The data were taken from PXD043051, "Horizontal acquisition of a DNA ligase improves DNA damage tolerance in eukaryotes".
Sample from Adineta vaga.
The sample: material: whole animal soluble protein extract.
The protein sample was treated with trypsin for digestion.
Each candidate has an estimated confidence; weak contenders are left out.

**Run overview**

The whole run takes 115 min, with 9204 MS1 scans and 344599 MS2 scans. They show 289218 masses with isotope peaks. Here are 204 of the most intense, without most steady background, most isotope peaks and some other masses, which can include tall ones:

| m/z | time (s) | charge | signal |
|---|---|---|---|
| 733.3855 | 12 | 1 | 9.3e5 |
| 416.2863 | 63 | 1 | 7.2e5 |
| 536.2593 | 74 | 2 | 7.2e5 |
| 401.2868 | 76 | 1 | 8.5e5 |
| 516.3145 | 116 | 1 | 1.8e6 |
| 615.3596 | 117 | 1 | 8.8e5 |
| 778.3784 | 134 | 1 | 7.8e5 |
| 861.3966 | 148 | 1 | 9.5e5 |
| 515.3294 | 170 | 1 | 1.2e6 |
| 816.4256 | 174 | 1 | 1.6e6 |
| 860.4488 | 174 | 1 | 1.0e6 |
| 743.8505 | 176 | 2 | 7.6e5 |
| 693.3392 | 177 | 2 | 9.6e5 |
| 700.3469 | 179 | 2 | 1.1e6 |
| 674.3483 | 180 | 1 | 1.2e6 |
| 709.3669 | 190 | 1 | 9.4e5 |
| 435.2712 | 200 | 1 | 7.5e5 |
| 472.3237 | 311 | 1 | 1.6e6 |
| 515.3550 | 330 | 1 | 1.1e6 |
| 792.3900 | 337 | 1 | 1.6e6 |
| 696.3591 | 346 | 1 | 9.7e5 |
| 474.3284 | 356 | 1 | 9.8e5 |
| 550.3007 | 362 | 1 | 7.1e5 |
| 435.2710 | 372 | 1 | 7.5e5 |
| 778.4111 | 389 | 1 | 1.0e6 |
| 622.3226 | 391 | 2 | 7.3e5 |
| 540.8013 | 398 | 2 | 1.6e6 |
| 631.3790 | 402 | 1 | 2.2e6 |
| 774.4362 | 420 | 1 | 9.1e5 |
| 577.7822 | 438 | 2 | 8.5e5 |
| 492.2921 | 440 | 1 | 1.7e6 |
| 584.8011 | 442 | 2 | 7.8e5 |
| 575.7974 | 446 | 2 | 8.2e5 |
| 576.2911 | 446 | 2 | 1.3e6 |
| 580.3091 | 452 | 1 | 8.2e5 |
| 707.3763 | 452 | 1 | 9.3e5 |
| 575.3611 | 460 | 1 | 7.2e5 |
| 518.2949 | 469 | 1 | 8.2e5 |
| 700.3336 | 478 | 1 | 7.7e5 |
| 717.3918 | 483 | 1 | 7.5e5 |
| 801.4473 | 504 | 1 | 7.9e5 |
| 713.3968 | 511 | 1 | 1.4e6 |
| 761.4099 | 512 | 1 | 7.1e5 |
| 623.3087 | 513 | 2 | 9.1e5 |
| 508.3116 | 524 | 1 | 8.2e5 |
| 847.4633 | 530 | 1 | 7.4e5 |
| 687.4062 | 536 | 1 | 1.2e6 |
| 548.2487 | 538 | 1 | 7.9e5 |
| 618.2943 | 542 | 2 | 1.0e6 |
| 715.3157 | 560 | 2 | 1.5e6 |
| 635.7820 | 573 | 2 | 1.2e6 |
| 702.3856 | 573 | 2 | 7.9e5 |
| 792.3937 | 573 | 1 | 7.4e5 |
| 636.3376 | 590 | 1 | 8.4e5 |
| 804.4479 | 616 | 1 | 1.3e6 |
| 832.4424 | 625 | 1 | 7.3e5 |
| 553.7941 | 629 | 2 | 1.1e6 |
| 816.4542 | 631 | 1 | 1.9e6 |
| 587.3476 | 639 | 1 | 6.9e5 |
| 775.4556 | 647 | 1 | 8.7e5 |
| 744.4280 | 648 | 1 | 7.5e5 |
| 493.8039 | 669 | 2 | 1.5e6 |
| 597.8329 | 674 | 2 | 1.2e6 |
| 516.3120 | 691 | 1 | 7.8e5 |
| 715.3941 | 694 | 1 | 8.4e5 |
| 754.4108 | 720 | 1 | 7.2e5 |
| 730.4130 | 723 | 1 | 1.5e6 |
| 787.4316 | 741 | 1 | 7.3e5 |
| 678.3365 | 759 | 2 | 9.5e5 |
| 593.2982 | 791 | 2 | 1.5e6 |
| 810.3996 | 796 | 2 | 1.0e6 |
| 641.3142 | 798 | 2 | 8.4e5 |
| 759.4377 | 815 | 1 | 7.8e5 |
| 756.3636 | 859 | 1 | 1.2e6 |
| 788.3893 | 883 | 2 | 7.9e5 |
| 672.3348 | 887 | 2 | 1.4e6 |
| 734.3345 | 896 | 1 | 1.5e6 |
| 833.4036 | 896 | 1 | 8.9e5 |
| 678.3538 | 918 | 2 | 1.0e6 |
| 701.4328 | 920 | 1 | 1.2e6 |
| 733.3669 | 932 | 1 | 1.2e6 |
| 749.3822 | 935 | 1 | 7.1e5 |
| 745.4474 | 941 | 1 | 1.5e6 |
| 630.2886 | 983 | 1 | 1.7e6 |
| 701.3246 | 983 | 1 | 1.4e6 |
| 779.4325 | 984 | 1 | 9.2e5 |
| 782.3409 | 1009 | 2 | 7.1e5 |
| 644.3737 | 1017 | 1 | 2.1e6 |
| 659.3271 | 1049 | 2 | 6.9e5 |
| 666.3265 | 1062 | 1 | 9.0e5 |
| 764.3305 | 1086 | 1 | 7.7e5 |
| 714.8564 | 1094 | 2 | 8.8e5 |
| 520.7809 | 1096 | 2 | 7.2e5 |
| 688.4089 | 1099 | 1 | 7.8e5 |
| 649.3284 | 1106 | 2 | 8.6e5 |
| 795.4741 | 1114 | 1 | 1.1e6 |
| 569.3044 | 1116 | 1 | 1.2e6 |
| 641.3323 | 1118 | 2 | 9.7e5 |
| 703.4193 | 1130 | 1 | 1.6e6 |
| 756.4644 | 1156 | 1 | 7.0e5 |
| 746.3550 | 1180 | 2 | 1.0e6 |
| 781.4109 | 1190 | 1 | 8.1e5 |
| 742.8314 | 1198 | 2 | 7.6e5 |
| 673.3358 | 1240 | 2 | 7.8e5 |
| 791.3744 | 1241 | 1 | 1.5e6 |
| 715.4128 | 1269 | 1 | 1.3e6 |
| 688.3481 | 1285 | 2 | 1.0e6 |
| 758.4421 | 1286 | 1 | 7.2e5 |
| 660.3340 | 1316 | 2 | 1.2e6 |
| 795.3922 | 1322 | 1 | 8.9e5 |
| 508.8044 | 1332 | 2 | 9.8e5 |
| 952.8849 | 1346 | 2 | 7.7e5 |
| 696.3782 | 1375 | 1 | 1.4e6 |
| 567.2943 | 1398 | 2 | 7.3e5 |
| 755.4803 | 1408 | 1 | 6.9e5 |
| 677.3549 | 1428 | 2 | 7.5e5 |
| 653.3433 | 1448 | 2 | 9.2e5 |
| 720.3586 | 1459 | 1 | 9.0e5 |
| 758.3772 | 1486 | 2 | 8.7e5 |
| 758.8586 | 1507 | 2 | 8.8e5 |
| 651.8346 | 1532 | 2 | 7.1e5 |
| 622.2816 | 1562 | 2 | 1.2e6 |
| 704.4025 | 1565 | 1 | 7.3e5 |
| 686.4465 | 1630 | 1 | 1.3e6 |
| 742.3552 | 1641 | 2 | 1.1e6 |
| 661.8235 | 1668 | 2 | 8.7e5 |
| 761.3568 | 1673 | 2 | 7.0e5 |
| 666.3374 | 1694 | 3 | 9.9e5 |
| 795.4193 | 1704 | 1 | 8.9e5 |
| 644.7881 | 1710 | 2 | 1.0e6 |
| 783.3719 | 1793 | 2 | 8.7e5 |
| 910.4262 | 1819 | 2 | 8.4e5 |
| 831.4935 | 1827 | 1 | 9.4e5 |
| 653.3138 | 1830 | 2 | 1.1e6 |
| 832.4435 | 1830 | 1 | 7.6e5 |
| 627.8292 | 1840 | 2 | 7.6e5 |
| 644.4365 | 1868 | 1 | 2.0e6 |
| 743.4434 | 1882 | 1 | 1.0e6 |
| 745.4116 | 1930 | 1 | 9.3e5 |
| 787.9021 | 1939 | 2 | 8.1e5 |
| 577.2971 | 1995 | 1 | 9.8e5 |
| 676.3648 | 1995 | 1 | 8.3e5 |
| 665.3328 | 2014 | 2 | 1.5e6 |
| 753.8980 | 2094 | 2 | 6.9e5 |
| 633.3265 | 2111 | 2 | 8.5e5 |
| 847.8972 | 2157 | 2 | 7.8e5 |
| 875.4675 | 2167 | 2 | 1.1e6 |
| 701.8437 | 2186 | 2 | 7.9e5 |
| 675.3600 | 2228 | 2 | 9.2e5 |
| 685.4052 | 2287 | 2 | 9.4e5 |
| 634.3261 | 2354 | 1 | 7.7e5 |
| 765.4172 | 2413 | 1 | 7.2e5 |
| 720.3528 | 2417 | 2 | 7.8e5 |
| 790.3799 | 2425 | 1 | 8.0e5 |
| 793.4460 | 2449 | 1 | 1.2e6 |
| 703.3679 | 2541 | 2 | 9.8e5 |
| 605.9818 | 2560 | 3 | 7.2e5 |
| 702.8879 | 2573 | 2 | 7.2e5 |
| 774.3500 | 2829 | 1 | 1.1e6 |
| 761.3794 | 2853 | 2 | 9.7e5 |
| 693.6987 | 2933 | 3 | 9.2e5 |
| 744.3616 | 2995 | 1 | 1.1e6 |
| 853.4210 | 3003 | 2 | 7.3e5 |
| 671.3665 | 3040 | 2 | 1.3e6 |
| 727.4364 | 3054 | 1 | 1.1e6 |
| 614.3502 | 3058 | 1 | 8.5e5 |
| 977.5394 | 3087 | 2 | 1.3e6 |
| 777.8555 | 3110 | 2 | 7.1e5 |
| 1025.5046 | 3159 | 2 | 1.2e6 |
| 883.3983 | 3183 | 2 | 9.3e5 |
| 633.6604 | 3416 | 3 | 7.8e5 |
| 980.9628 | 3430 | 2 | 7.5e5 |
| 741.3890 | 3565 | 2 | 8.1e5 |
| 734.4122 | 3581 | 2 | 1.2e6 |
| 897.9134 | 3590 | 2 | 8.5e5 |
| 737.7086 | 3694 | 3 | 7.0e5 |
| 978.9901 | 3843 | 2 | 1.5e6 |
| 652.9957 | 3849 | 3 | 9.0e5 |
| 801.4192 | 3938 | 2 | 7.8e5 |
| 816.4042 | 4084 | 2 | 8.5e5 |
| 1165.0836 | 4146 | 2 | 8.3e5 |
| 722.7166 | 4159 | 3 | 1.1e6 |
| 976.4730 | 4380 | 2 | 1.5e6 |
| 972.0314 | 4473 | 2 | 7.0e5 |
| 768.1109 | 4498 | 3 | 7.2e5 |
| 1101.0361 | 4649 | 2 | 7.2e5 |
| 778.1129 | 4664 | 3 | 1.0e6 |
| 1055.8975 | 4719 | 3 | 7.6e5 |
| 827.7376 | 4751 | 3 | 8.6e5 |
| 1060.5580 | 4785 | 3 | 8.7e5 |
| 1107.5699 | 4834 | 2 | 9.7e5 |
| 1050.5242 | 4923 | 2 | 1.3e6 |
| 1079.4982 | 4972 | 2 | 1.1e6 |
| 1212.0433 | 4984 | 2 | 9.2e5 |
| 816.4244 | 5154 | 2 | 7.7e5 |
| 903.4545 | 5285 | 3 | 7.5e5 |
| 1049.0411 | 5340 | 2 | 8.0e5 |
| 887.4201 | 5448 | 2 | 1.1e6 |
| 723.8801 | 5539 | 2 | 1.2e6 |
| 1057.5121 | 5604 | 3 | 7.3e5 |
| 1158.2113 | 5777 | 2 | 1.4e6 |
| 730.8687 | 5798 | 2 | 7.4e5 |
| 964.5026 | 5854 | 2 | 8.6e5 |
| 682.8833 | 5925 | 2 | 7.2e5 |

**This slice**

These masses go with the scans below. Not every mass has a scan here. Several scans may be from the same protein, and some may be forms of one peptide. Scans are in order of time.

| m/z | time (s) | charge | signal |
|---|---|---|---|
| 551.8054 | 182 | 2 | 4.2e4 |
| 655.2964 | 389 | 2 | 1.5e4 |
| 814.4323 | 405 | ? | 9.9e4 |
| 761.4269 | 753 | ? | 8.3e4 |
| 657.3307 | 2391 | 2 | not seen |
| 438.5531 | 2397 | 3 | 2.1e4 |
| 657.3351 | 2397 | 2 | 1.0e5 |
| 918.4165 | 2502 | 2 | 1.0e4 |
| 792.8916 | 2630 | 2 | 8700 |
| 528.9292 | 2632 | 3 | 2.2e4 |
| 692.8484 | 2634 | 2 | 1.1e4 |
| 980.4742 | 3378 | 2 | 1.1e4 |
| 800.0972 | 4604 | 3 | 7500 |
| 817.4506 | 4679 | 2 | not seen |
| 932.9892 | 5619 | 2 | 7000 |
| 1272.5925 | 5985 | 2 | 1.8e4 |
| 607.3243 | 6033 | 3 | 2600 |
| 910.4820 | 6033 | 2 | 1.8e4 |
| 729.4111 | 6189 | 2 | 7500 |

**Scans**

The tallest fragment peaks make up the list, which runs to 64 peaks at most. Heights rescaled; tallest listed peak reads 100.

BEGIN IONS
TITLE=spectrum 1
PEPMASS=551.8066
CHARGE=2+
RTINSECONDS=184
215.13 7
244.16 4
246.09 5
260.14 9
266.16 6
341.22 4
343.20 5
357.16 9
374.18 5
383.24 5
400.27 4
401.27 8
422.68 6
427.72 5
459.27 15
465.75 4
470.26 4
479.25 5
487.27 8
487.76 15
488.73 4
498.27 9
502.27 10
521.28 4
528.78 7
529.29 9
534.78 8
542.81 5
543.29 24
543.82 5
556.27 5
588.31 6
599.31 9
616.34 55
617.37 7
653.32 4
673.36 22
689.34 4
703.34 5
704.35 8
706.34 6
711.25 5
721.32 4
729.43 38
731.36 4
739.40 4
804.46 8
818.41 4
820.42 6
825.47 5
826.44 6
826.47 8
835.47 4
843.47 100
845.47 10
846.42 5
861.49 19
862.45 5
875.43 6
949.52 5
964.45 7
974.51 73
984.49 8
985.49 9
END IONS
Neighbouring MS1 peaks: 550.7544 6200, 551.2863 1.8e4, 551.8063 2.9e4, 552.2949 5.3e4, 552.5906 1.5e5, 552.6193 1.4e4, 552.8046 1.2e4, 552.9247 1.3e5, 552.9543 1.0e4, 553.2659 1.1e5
Candidate sequences:
1. KMNVKFE[Dehydrated]PK (prob. 80%)
Source protein: Nipped-B protein (EDS130_LOCUS2029, A0A813NXQ1, Adineta ricciae), if the peptide is right
Peaks accounted for:
244.16 y2
246.09 int. MN
260.14 b2
357.16 b3-17
374.18 b3
479.25 y8-17^2+
487.76 y8^2+
502.27 y4
542.81 precursor-18^2+
543.29 precursor-17^2+
729.43 y6
825.47 y7-18
826.44 y7-17
843.47 y7
974.51 y8

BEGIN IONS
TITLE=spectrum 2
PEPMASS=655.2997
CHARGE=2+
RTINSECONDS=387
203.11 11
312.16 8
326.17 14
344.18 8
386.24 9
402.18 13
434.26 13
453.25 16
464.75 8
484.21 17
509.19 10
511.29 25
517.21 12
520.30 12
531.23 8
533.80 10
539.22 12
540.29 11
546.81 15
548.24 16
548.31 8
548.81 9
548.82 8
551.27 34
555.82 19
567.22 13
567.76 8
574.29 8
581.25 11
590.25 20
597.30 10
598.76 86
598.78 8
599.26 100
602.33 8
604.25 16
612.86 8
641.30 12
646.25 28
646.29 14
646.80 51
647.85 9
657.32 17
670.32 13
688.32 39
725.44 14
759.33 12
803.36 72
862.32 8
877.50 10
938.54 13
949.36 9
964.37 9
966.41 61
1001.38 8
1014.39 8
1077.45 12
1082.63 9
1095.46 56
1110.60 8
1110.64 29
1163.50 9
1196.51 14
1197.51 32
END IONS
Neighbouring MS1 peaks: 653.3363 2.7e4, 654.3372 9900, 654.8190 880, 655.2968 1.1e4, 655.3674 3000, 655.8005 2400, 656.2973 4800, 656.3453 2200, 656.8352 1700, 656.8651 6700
Candidate sequences:
1. ITEYDHTESSK (prob. 99%)
Source protein: Nipped-B protein (EDS130_LOCUS2029, A0A813NXQ1, Adineta ricciae)
Peaks accounted for:
326.17 b3-18
344.18 b3
402.18 y7^2+
509.19 int. TEYD
517.21 int. YDHT
539.22 y9-18^2+
548.24 y9^2+
551.27 y5
590.25 y10-17^2+
598.76 y10^2+
599.26 y10^2+ 13C
604.25 b5-18
646.29 precursor-18^2+
646.80 precursor-17^2+
670.32 y6-18
688.32 y6
759.33 b6
803.36 y7
966.41 y8
1077.45 y9-18
1095.46 y9
1163.50 b10
1196.51 y10

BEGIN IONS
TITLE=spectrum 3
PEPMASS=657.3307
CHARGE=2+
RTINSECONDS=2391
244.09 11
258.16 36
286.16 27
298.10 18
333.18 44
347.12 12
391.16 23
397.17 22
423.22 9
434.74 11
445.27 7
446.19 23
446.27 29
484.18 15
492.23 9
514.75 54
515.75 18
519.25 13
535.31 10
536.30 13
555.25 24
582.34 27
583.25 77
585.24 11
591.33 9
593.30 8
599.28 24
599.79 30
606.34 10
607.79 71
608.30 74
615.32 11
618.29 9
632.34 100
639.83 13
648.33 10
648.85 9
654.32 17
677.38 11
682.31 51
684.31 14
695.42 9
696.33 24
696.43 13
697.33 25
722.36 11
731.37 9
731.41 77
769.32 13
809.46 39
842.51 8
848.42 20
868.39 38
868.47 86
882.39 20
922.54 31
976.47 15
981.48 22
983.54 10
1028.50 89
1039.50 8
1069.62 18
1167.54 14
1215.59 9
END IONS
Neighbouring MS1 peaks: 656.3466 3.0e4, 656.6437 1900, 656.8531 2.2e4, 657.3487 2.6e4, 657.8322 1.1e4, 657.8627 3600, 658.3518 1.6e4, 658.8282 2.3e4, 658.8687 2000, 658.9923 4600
Candidate sequences:
1. VWC[Carbamidomethyl]HVWIGEK (prob. 99%)
Source protein: Uncharacterized protein (EDS130_LOCUS18194, A0A814LNV1, Adineta ricciae)
Peaks accounted for:
258.16 a2
286.16 b2
298.10 int. C[Carbamidomethyl]H
333.18 y3
347.12 int. WC[Carbamidomethyl]
397.17 int. C[Carbamidomethyl]HV
423.22 int. HVW
434.74 y7^2+
446.19 b3
446.27 y4
484.18 int. WC[Carbamidomethyl]H
514.75 y8^2+
536.30 int. HVWI
555.25 a4
583.25 b4
599.28 y9-17^2+
599.79 y9-17^2+ 13C
607.79 y9^2+
608.30 y9^2+ 13C
615.32 y5-17
632.34 y5
648.33 precursor-18^2+
654.32 a5
682.31 b5
731.41 y6
868.39 b6
868.47 y7
981.48 b7
1028.50 y8
1167.54 b9

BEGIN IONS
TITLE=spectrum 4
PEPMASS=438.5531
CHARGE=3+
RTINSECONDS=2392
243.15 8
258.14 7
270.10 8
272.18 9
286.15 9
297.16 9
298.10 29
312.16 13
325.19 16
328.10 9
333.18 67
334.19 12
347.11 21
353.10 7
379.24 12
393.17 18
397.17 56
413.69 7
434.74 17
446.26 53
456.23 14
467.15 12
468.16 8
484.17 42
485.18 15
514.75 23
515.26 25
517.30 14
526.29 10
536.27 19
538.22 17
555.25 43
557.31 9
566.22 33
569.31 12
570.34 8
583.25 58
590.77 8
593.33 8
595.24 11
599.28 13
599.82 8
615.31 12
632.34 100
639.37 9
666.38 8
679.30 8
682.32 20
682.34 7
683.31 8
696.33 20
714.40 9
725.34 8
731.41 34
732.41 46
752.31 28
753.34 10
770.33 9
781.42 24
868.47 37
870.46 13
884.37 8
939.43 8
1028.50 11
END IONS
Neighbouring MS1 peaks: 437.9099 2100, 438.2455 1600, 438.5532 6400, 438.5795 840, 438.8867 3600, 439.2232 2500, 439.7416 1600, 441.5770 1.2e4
The same neutral mass as scan 3, in a different charge state and at about the same time. The peaks in common include scan 3's y3, y4, y5, y6, y7, y7^2+, y8 and y8^2+.
Candidate sequences:
1. VWC[Carbamidomethyl]HVWIGEK (prob. 99%)
Source protein: Uncharacterized protein (EDS130_LOCUS18194, A0A814LNV1, Adineta ricciae)
Peaks accounted for:
258.14 y2-18
286.15 b2
333.18 y3
397.17 int. C[Carbamidomethyl]HV
434.74 y7^2+
446.26 y4
484.17 int. WC[Carbamidomethyl]H
514.75 y8^2+
515.26 y8^2+ 13C
555.25 a4
583.25 b4
599.28 y9-17^2+
615.31 y5-17
632.34 y5
682.32 b5
731.41 y6
868.47 y7
1028.50 y8

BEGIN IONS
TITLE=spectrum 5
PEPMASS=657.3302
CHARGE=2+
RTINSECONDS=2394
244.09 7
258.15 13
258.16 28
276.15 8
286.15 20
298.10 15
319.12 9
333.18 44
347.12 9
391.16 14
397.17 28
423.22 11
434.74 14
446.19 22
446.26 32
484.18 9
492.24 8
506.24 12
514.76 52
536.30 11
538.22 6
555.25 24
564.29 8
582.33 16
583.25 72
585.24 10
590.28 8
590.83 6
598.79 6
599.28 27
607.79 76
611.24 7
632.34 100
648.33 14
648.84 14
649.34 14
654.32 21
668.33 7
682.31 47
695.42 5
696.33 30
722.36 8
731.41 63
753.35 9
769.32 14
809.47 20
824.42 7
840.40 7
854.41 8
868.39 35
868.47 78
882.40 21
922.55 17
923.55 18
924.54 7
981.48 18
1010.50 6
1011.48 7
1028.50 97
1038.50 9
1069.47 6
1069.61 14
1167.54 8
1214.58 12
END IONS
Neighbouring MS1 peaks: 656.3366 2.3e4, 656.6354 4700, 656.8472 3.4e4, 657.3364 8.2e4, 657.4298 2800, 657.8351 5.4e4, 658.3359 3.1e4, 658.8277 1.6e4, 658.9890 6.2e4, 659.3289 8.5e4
Same precursor as scan 3 and at about the same time. Recurring here: that scan's y4, y5, y6, y7, y7^2+, y8, y8^2+ and y9^2+.
Candidate sequences:
1. VWC[Carbamidomethyl]HVWIGEK (prob. 99%)
Source protein: Uncharacterized protein (EDS130_LOCUS18194, A0A814LNV1, Adineta ricciae)
Peaks accounted for:
258.15 y2-18
258.16 a2
276.15 y2
286.15 b2
298.10 int. C[Carbamidomethyl]H
319.12 int. WC[Carbamidomethyl]-28
333.18 y3
347.12 int. WC[Carbamidomethyl]
397.17 int. C[Carbamidomethyl]HV
423.22 int. HVW
434.74 y7^2+
446.19 b3
446.26 y4
484.18 int. WC[Carbamidomethyl]H
506.24 y8-17^2+
514.76 y8^2+
536.30 int. HVWI
555.25 a4
583.25 b4
598.79 y9-18^2+
599.28 y9-17^2+
607.79 y9^2+
632.34 y5
654.32 a5
682.31 b5
731.41 y6
840.40 a6
868.39 b6
868.47 y7
981.48 b7
1010.50 y8-18
1011.48 y8-17
1028.50 y8
1038.50 b8
1167.54 b9
1214.58 y9

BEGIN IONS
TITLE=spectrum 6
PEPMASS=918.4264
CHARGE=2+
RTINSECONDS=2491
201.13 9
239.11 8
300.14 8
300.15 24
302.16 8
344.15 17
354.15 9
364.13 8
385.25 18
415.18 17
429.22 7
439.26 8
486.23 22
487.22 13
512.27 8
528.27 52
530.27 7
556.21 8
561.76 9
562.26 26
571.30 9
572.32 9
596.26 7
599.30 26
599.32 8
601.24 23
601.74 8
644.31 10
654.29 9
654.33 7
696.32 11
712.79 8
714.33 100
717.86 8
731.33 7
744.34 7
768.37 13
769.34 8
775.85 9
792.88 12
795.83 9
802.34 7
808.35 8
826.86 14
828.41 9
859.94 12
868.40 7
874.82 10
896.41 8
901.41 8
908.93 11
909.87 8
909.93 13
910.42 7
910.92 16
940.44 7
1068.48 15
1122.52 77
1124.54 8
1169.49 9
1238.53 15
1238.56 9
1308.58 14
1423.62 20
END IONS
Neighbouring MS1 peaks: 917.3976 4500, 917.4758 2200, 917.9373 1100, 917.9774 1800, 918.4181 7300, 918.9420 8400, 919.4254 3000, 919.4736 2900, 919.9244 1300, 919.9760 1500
Candidate sequences:
1. ALDIDADPQENTSYQR (prob. 90%)
Source protein: Nipped-B protein (EDS130_LOCUS2029, A0A813NXQ1, Adineta ricciae)
Peaks accounted for:
300.15 b3
344.15 int. DID
415.18 int. DIDA
528.27 b5
561.76 y9^2+
599.30 b6
654.33 y5
696.32 b7-18
714.33 b7
768.37 y6
1068.48 b10
1122.52 y9
1308.58 y11
1423.62 y12

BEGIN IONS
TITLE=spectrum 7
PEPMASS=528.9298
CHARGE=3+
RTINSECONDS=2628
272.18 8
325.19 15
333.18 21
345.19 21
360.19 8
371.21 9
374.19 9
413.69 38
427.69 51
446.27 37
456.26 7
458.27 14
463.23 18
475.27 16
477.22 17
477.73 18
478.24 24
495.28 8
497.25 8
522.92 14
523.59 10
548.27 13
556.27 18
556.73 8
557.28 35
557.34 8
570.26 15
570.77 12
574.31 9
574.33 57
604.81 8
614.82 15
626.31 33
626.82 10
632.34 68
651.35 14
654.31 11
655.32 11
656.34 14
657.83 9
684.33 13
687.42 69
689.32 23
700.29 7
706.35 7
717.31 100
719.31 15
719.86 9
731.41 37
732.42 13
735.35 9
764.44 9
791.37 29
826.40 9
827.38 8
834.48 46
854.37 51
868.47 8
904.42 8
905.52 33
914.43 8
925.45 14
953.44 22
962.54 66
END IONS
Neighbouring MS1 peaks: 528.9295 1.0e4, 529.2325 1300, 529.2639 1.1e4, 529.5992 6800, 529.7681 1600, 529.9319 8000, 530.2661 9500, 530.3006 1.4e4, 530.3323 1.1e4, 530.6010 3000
Relative to scan 3, this peptide measures about 271.12 Da heavier. Recurring here: that scan's y3, y4, y5, y6 and y7. Moved by the same mass: scan 3's b2 to 557.28 (b4 here), b3 to 717.31 (b5 here), b4 to 854.37 (b6 here), b5 to 953.44 (b7 here).
Candidate sequences:
1. DRVWC[Carbamidomethyl]HVWIGEK (prob. 99%)
Source protein: Uncharacterized protein (EDS130_LOCUS18194, A0A814LNV1, Adineta ricciae)
Peaks accounted for:
333.18 y3
371.21 b3
427.69 b6^2+
446.27 y4
456.26 int. VWIG
477.22 b7^2+
477.73 b7^2+ 13C
522.92 precursor-18^3+
557.28 b4
570.26 b8^2+
626.82 b9^2+
632.34 y5
655.32 b10^2+
689.32 a5
700.29 b5-17
717.31 b5
731.41 y6
854.37 b6
868.47 y7
925.45 a7
953.44 b7

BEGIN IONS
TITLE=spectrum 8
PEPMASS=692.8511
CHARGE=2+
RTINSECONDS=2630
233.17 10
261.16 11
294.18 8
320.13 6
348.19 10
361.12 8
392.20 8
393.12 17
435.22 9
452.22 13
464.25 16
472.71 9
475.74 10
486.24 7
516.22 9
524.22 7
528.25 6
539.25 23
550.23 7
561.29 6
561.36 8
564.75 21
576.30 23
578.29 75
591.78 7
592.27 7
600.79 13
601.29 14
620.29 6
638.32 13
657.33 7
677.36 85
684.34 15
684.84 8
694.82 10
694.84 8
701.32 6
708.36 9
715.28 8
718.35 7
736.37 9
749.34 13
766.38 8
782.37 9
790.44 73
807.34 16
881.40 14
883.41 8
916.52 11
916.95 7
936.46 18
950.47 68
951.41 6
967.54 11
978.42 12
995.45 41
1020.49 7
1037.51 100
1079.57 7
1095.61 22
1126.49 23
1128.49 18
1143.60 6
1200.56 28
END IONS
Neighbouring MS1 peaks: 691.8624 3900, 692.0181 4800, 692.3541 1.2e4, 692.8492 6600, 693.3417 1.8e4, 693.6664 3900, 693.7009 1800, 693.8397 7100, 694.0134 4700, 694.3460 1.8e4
Candidate sequences:
1. ALYSC[Carbamidomethyl]LVNSTSR[Methyl] (prob. 85%)
Source protein: Uncharacterized protein (EDS130_LOCUS25488, A0A813PQ25, Adineta ricciae)
Peaks accounted for:
348.19 b3
435.22 b4
464.25 y4
475.74 y8^2+
524.22 int. LYSC[Carbamidomethyl]
578.29 y5
591.78 y10-18^2+
592.27 y10-17^2+
600.79 y10^2+
601.29 y10^2+ 13C
657.33 y11^2+
677.36 y6
684.34 precursor-17^2+
790.44 y7
950.47 y8
1020.49 y9-17
1037.51 y9
1200.56 y10

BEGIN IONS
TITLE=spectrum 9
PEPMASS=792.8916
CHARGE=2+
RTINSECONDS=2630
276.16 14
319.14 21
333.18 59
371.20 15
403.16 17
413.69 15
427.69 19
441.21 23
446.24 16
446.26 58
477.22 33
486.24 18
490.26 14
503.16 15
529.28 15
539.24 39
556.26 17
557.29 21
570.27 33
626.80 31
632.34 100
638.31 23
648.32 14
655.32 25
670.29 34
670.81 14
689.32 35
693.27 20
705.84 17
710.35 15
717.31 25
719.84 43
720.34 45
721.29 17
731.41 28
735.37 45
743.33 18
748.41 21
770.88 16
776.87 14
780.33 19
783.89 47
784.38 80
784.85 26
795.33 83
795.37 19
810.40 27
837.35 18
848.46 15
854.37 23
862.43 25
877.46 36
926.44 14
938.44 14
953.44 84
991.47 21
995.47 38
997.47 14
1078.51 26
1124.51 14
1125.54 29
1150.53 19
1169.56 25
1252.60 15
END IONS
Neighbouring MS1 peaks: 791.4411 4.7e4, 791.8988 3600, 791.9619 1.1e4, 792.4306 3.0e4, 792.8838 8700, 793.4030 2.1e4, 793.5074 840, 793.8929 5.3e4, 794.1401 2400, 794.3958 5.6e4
Same neutral mass as scan 7, in a different charge state and at about the same time. Recurring here: that scan's b7^2+, b8^2+, b9^2+, b10^2+, y3, y4, y5 and y6.
Candidate sequences:
1. DRVWC[Carbamidomethyl]HVWIGEK (prob. 98%)
Source protein: Uncharacterized protein (EDS130_LOCUS18194, A0A814LNV1, Adineta ricciae)
Peaks accounted for:
276.16 y2
333.18 y3
371.20 b3
427.69 b6^2+
446.26 y4
477.22 b7^2+
486.24 int. WIGE
557.29 b4
570.27 b8^2+
626.80 b9^2+
632.34 y5
648.32 y10-18^2+
655.32 b10^2+
689.32 a5
717.31 b5
719.84 b11^2+
720.34 b11^2+ 13C
731.41 y6
735.37 y11^2+
783.89 precursor-18^2+
784.38 precursor-17^2+
837.35 b6-17
854.37 b6
953.44 b7
1252.60 b9
Probable co-eluting peptide: VSC[Carbamidomethyl]LEGQTAVFGC[Carbamidomethyl]R/2 at m/z 792.37, with y4 539.24, y5 638.31, y7 810.40, y9 995.47

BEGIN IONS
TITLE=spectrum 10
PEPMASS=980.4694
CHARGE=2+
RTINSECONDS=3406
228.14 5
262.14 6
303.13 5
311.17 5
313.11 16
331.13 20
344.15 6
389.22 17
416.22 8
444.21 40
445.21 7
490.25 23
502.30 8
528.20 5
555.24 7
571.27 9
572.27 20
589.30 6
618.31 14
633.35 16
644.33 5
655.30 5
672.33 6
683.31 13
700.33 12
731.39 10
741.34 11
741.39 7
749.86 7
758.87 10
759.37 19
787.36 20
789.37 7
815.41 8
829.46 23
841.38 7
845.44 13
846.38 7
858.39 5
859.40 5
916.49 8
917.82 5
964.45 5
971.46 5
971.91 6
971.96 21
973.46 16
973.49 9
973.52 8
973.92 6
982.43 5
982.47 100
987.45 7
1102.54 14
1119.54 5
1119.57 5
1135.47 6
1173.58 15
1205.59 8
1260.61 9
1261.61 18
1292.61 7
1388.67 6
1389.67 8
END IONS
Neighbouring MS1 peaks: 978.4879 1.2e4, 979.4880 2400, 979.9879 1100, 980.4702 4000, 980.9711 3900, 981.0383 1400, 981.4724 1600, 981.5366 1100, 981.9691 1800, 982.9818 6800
Candidate sequences:
1. DTNIQQSAEQNLQDLDK (prob. 99%)
Source protein: Nipped-B protein (EDS130_LOCUS2029, A0A813NXQ1, Adineta ricciae)
Peaks accounted for:
228.14 int. NI
262.14 y2
303.13 a3
313.11 b3-18
331.13 b3
416.22 a4
444.21 b4
490.25 y4
555.24 b5-17
572.27 b5
618.31 y5
683.31 b6-17
700.33 b6
731.39 y6
749.86 y13-18^2+
758.87 y13^2+
759.37 a7
787.36 b7
815.41 y14^2+
841.38 b8-17
845.44 y7
858.39 b8
859.40 b8 13C
971.46 precursor-18^2+
971.96 precursor-17^2+
973.49 y8
987.45 b9
1102.54 y9
1173.58 y10
1260.61 y11
1388.67 y12
1389.67 y12 13C

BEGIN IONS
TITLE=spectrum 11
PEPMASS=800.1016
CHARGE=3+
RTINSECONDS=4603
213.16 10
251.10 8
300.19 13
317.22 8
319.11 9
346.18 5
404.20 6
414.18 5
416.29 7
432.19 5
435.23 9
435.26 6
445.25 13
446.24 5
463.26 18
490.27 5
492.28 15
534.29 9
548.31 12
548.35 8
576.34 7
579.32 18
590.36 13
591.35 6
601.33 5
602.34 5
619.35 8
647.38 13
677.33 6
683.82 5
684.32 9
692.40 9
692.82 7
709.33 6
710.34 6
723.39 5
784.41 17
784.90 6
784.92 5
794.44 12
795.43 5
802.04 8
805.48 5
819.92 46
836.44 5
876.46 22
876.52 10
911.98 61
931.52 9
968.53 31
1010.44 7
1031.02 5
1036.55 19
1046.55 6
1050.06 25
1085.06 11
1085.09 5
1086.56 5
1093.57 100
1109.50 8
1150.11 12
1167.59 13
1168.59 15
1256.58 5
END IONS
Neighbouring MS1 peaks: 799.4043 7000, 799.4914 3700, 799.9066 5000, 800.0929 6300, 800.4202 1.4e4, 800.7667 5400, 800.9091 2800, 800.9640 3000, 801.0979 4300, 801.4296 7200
Candidate sequences: unassigned
Several fragments fit a peptide of similar m/z: GC[Carbamidomethyl]TLMC[Carbamidomethyl]AILSPTFK/2 at m/z 799.89, with b3 319.11, b4 432.19, y4 492.28, y5 579.32, y6 692.40, y7 805.48, y8 876.52, y9 1036.55, y10 1167.59

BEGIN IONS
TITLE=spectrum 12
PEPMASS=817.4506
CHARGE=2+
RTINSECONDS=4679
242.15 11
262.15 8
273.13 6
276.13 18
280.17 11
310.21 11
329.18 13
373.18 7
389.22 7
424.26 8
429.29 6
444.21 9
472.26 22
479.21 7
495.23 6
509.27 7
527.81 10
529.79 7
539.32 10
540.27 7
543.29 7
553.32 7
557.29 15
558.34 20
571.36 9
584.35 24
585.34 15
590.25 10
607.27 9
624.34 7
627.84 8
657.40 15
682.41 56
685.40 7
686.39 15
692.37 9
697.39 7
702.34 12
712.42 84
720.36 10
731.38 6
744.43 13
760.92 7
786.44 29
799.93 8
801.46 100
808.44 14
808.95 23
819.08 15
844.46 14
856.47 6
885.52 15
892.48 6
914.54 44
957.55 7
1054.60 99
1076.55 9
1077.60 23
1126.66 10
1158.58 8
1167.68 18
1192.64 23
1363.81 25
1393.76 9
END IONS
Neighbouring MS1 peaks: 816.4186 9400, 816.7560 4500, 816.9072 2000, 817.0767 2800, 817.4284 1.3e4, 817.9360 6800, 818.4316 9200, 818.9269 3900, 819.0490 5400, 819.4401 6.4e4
Candidate sequences:
1. LQSLDYLGSVAAQLR (prob. 99%)
Source protein: Nipped-B protein (EDS130_LOCUS2029, A0A813NXQ1, Adineta ricciae)
Peaks accounted for:
242.15 b2
329.18 b3
424.26 b4-18
444.21 int. QSLD
479.21 int. SLDY
540.27 b5-17
557.29 b5
558.34 y5
657.40 y6
702.34 b6-18
720.36 b6
744.43 y7
760.92 y14^2+
801.46 y8
808.44 precursor-18^2+
808.95 precursor-18^2+ 13C
914.54 y9
1076.55 b10
1077.60 y10
1192.64 y11

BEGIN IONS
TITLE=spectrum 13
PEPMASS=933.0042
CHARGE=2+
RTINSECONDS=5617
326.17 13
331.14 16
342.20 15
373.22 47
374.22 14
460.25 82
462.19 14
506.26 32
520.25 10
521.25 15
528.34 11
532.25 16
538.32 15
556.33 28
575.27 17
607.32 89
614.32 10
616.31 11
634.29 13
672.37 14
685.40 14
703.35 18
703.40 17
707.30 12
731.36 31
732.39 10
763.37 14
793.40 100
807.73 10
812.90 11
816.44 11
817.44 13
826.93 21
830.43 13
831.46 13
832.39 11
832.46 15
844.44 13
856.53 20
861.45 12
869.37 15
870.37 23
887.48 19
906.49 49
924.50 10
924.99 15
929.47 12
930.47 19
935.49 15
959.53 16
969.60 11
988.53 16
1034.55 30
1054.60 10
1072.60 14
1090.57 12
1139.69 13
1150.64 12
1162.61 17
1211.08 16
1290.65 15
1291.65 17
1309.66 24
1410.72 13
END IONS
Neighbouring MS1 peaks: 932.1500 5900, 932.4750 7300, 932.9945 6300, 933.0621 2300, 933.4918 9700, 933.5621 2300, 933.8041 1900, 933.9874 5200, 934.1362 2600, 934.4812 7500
Candidate sequences:
1. LVLETFQQLWFSPTR (prob. 99%)
Source protein: Nipped-B protein (EDS130_LOCUS2029, A0A813NXQ1, Adineta ricciae)
Peaks accounted for:
342.20 int. VLE
373.22 y3
460.25 y4
528.34 a5
538.32 b5-18
556.33 b5
607.32 y5
685.40 b6-18
703.40 b6
793.40 y6
826.93 y13^2+
831.46 b7
906.49 y7
924.50 precursor-17^2+
959.53 b8
1034.55 y8
1054.60 b9-18
1072.60 b9
1162.61 y9
1291.65 y10-18
1309.66 y10
1410.72 y11
Probable co-eluting peptide: AVC[Carbamidomethyl]MLSNTTAIAEAWAR/2 at m/z 932.95, with b3 331.14, b4 462.19, b5 575.27, y6 703.35, y7 816.44, y8 887.48

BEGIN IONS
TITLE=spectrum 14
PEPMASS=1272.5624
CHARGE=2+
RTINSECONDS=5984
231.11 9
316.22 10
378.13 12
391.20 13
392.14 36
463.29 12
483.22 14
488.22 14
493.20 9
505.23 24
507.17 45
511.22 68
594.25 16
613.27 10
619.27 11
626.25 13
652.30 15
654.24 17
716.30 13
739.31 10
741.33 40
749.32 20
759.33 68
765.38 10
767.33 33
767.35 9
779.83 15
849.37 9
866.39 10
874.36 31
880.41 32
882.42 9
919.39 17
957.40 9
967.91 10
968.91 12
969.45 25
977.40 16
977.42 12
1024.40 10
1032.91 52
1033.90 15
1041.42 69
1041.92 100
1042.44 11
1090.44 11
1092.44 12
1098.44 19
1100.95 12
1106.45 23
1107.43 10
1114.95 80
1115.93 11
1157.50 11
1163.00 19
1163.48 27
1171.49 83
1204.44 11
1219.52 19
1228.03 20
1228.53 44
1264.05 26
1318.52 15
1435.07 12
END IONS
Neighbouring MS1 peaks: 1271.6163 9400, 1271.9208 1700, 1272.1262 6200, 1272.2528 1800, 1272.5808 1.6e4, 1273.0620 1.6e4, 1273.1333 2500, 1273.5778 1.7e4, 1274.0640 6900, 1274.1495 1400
Candidate sequences: no confident match

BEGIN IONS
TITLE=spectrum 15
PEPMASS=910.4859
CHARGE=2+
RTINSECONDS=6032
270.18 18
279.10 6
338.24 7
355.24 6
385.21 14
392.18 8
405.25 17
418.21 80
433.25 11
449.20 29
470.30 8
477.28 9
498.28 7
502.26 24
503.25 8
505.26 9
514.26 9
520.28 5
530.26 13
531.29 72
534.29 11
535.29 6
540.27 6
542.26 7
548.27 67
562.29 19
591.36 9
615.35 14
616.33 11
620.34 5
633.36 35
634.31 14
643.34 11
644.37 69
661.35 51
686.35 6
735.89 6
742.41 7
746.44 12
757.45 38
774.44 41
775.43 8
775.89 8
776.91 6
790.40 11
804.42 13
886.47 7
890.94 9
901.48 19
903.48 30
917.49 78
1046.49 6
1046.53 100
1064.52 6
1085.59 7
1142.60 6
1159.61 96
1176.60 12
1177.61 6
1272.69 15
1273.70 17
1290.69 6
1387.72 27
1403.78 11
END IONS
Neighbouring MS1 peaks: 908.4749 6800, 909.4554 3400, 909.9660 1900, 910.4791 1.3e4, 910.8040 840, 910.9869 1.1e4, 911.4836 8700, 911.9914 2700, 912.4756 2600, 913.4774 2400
Candidate sequences:
1. VGLYDILEC[Carbamidomethyl]LLINER (prob. 99%)
Source protein: Uncharacterized protein (EDS130_LOCUS25488, A0A813PQ25, Adineta ricciae)
Peaks accounted for:
270.18 b3
279.10 int. YD
392.18 int. LYD
405.25 a4
418.21 y3
433.25 b4
449.20 int. GLYD
505.26 int. LYDI
514.26 y4-17
530.26 b5-18
531.29 y4
548.27 b5
633.36 a6
643.34 b6-18
644.37 y5
661.35 b6
746.44 a7
757.45 y6
774.44 b7
775.89 y12^2+
901.48 precursor-18^2+
903.48 b8
917.49 y7
1046.53 y8
1159.61 y9
1176.60 b10
1272.69 y10
1273.70 y10 13C
1387.72 y11

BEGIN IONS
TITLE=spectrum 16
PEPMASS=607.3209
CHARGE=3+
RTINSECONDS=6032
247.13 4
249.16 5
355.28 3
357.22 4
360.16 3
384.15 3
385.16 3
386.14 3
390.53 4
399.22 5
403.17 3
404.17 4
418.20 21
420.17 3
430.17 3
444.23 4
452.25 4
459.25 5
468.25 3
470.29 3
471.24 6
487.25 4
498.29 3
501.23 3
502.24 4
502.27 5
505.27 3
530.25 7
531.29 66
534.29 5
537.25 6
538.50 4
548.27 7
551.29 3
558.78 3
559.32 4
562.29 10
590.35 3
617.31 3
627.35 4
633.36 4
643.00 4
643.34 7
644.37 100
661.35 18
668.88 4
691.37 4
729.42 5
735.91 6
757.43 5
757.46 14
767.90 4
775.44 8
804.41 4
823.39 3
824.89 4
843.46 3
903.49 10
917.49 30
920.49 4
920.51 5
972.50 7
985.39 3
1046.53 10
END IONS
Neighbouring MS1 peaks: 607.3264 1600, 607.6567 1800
Same neutral mass as scan 15, at another charge and at about the same time. Shared peaks include scan 15's b6, b8, y3, y4, y5, y6, y7 and y8.
Candidate sequences:
1. VGLYDILEC[Carbamidomethyl]LLINER (prob. 90%)
Source protein: Uncharacterized protein (EDS130_LOCUS25488, A0A813PQ25, Adineta ricciae)
Peaks accounted for:
418.20 y3
459.25 y7^2+
471.24 int. DILE
505.27 int. LYDI
531.29 y4
548.27 b5
627.35 y5-17
633.36 a6
643.34 b6-18
644.37 y5
661.35 b6
757.46 y6
903.49 b8
917.49 y7
1046.53 y8

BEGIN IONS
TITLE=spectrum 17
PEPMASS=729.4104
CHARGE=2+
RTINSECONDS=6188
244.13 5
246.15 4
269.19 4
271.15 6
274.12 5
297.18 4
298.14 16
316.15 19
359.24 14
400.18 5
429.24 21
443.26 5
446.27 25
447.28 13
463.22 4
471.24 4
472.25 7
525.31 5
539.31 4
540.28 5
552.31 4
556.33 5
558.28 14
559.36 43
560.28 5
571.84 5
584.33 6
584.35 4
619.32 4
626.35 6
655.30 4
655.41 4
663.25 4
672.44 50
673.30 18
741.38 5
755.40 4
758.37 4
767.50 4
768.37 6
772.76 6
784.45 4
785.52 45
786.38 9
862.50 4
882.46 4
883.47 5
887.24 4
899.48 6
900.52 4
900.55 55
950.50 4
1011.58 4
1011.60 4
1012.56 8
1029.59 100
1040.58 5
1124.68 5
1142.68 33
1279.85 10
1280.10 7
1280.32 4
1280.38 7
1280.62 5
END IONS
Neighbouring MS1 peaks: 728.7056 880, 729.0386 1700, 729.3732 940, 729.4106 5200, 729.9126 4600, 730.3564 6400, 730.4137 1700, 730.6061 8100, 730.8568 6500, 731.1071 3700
Candidate sequences:
1. DSILEDILLSIAR (prob. 99%)
Source protein: a variant or close relative of Nipped-B protein (EDS130_LOCUS2029, A0A813NXQ1, Adineta ricciae)
Peaks accounted for:
246.15 y2
298.14 b3-18
316.15 b3
359.24 y3
429.24 b4
446.27 y4
471.24 int. ILED
558.28 b5
559.36 y5
571.84 y10^2+
655.30 b6-18
655.41 y6-17
672.44 y6
673.30 b6
767.50 y7-18
768.37 b7-18
785.52 y7
786.38 b7
899.48 b8
900.55 y8
1011.58 y9-18
1012.56 b9
1029.59 y9
1124.68 y10-18
1142.68 y10

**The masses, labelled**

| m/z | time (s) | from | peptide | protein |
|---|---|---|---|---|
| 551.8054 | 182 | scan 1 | KMNVKFE[Dehydrated]PK (uncertain) | Nipped-B protein (A0A813NXQ1), if the peptide is right |
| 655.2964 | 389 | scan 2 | ITEYDHTESSK | Nipped-B protein (A0A813NXQ1) |
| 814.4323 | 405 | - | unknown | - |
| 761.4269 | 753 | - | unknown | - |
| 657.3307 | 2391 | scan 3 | VWC[Carbamidomethyl]HVWIGEK | Uncharacterized protein (A0A814LNV1) |
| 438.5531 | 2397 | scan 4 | VWC[Carbamidomethyl]HVWIGEK | Uncharacterized protein (A0A814LNV1) |
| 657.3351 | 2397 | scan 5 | VWC[Carbamidomethyl]HVWIGEK | Uncharacterized protein (A0A814LNV1) |
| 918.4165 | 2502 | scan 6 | ALDIDADPQENTSYQR | Nipped-B protein (A0A813NXQ1) |
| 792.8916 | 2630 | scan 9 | DRVWC[Carbamidomethyl]HVWIGEK | Uncharacterized protein (A0A814LNV1) |
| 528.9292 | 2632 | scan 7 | DRVWC[Carbamidomethyl]HVWIGEK | Uncharacterized protein (A0A814LNV1) |
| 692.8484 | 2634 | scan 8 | ALYSC[Carbamidomethyl]LVNSTSR[Methyl] | Uncharacterized protein (A0A813PQ25) |
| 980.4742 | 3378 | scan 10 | DTNIQQSAEQNLQDLDK | Nipped-B protein (A0A813NXQ1) |
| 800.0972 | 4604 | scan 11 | unknown | - |
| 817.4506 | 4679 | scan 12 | LQSLDYLGSVAAQLR | Nipped-B protein (A0A813NXQ1) |
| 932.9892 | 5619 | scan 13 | LVLETFQQLWFSPTR | Nipped-B protein (A0A813NXQ1) |
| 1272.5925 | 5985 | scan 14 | unknown | - |
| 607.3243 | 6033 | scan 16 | VGLYDILEC[Carbamidomethyl]LLINER | Uncharacterized protein (A0A813PQ25) |
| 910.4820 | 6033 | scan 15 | VGLYDILEC[Carbamidomethyl]LLINER | Uncharacterized protein (A0A813PQ25) |
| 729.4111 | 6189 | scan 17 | DSILEDILLSIAR | a variant or close relative of Nipped-B protein (A0A813NXQ1) |

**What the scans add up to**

- Scans 2, 6, 10, 12, 13 and 17: 6 peptides of Nipped-B protein (EDS130_LOCUS2029, A0A813NXQ1, Adineta ricciae) or of its close relatives. Scan 1 may belong here too.
- Scans 3, 4, 5, 7 and 9: 2 peptides of Uncharacterized protein (EDS130_LOCUS18194, A0A814LNV1, Adineta ricciae). These scans cover residues 382-393 of its 636 residues.
- Scans 8, 15 and 16: 2 peptides of Uncharacterized protein (EDS130_LOCUS25488, A0A813PQ25, Adineta ricciae). These scans cover residues 53-64 and 445-459 of its 945 residues.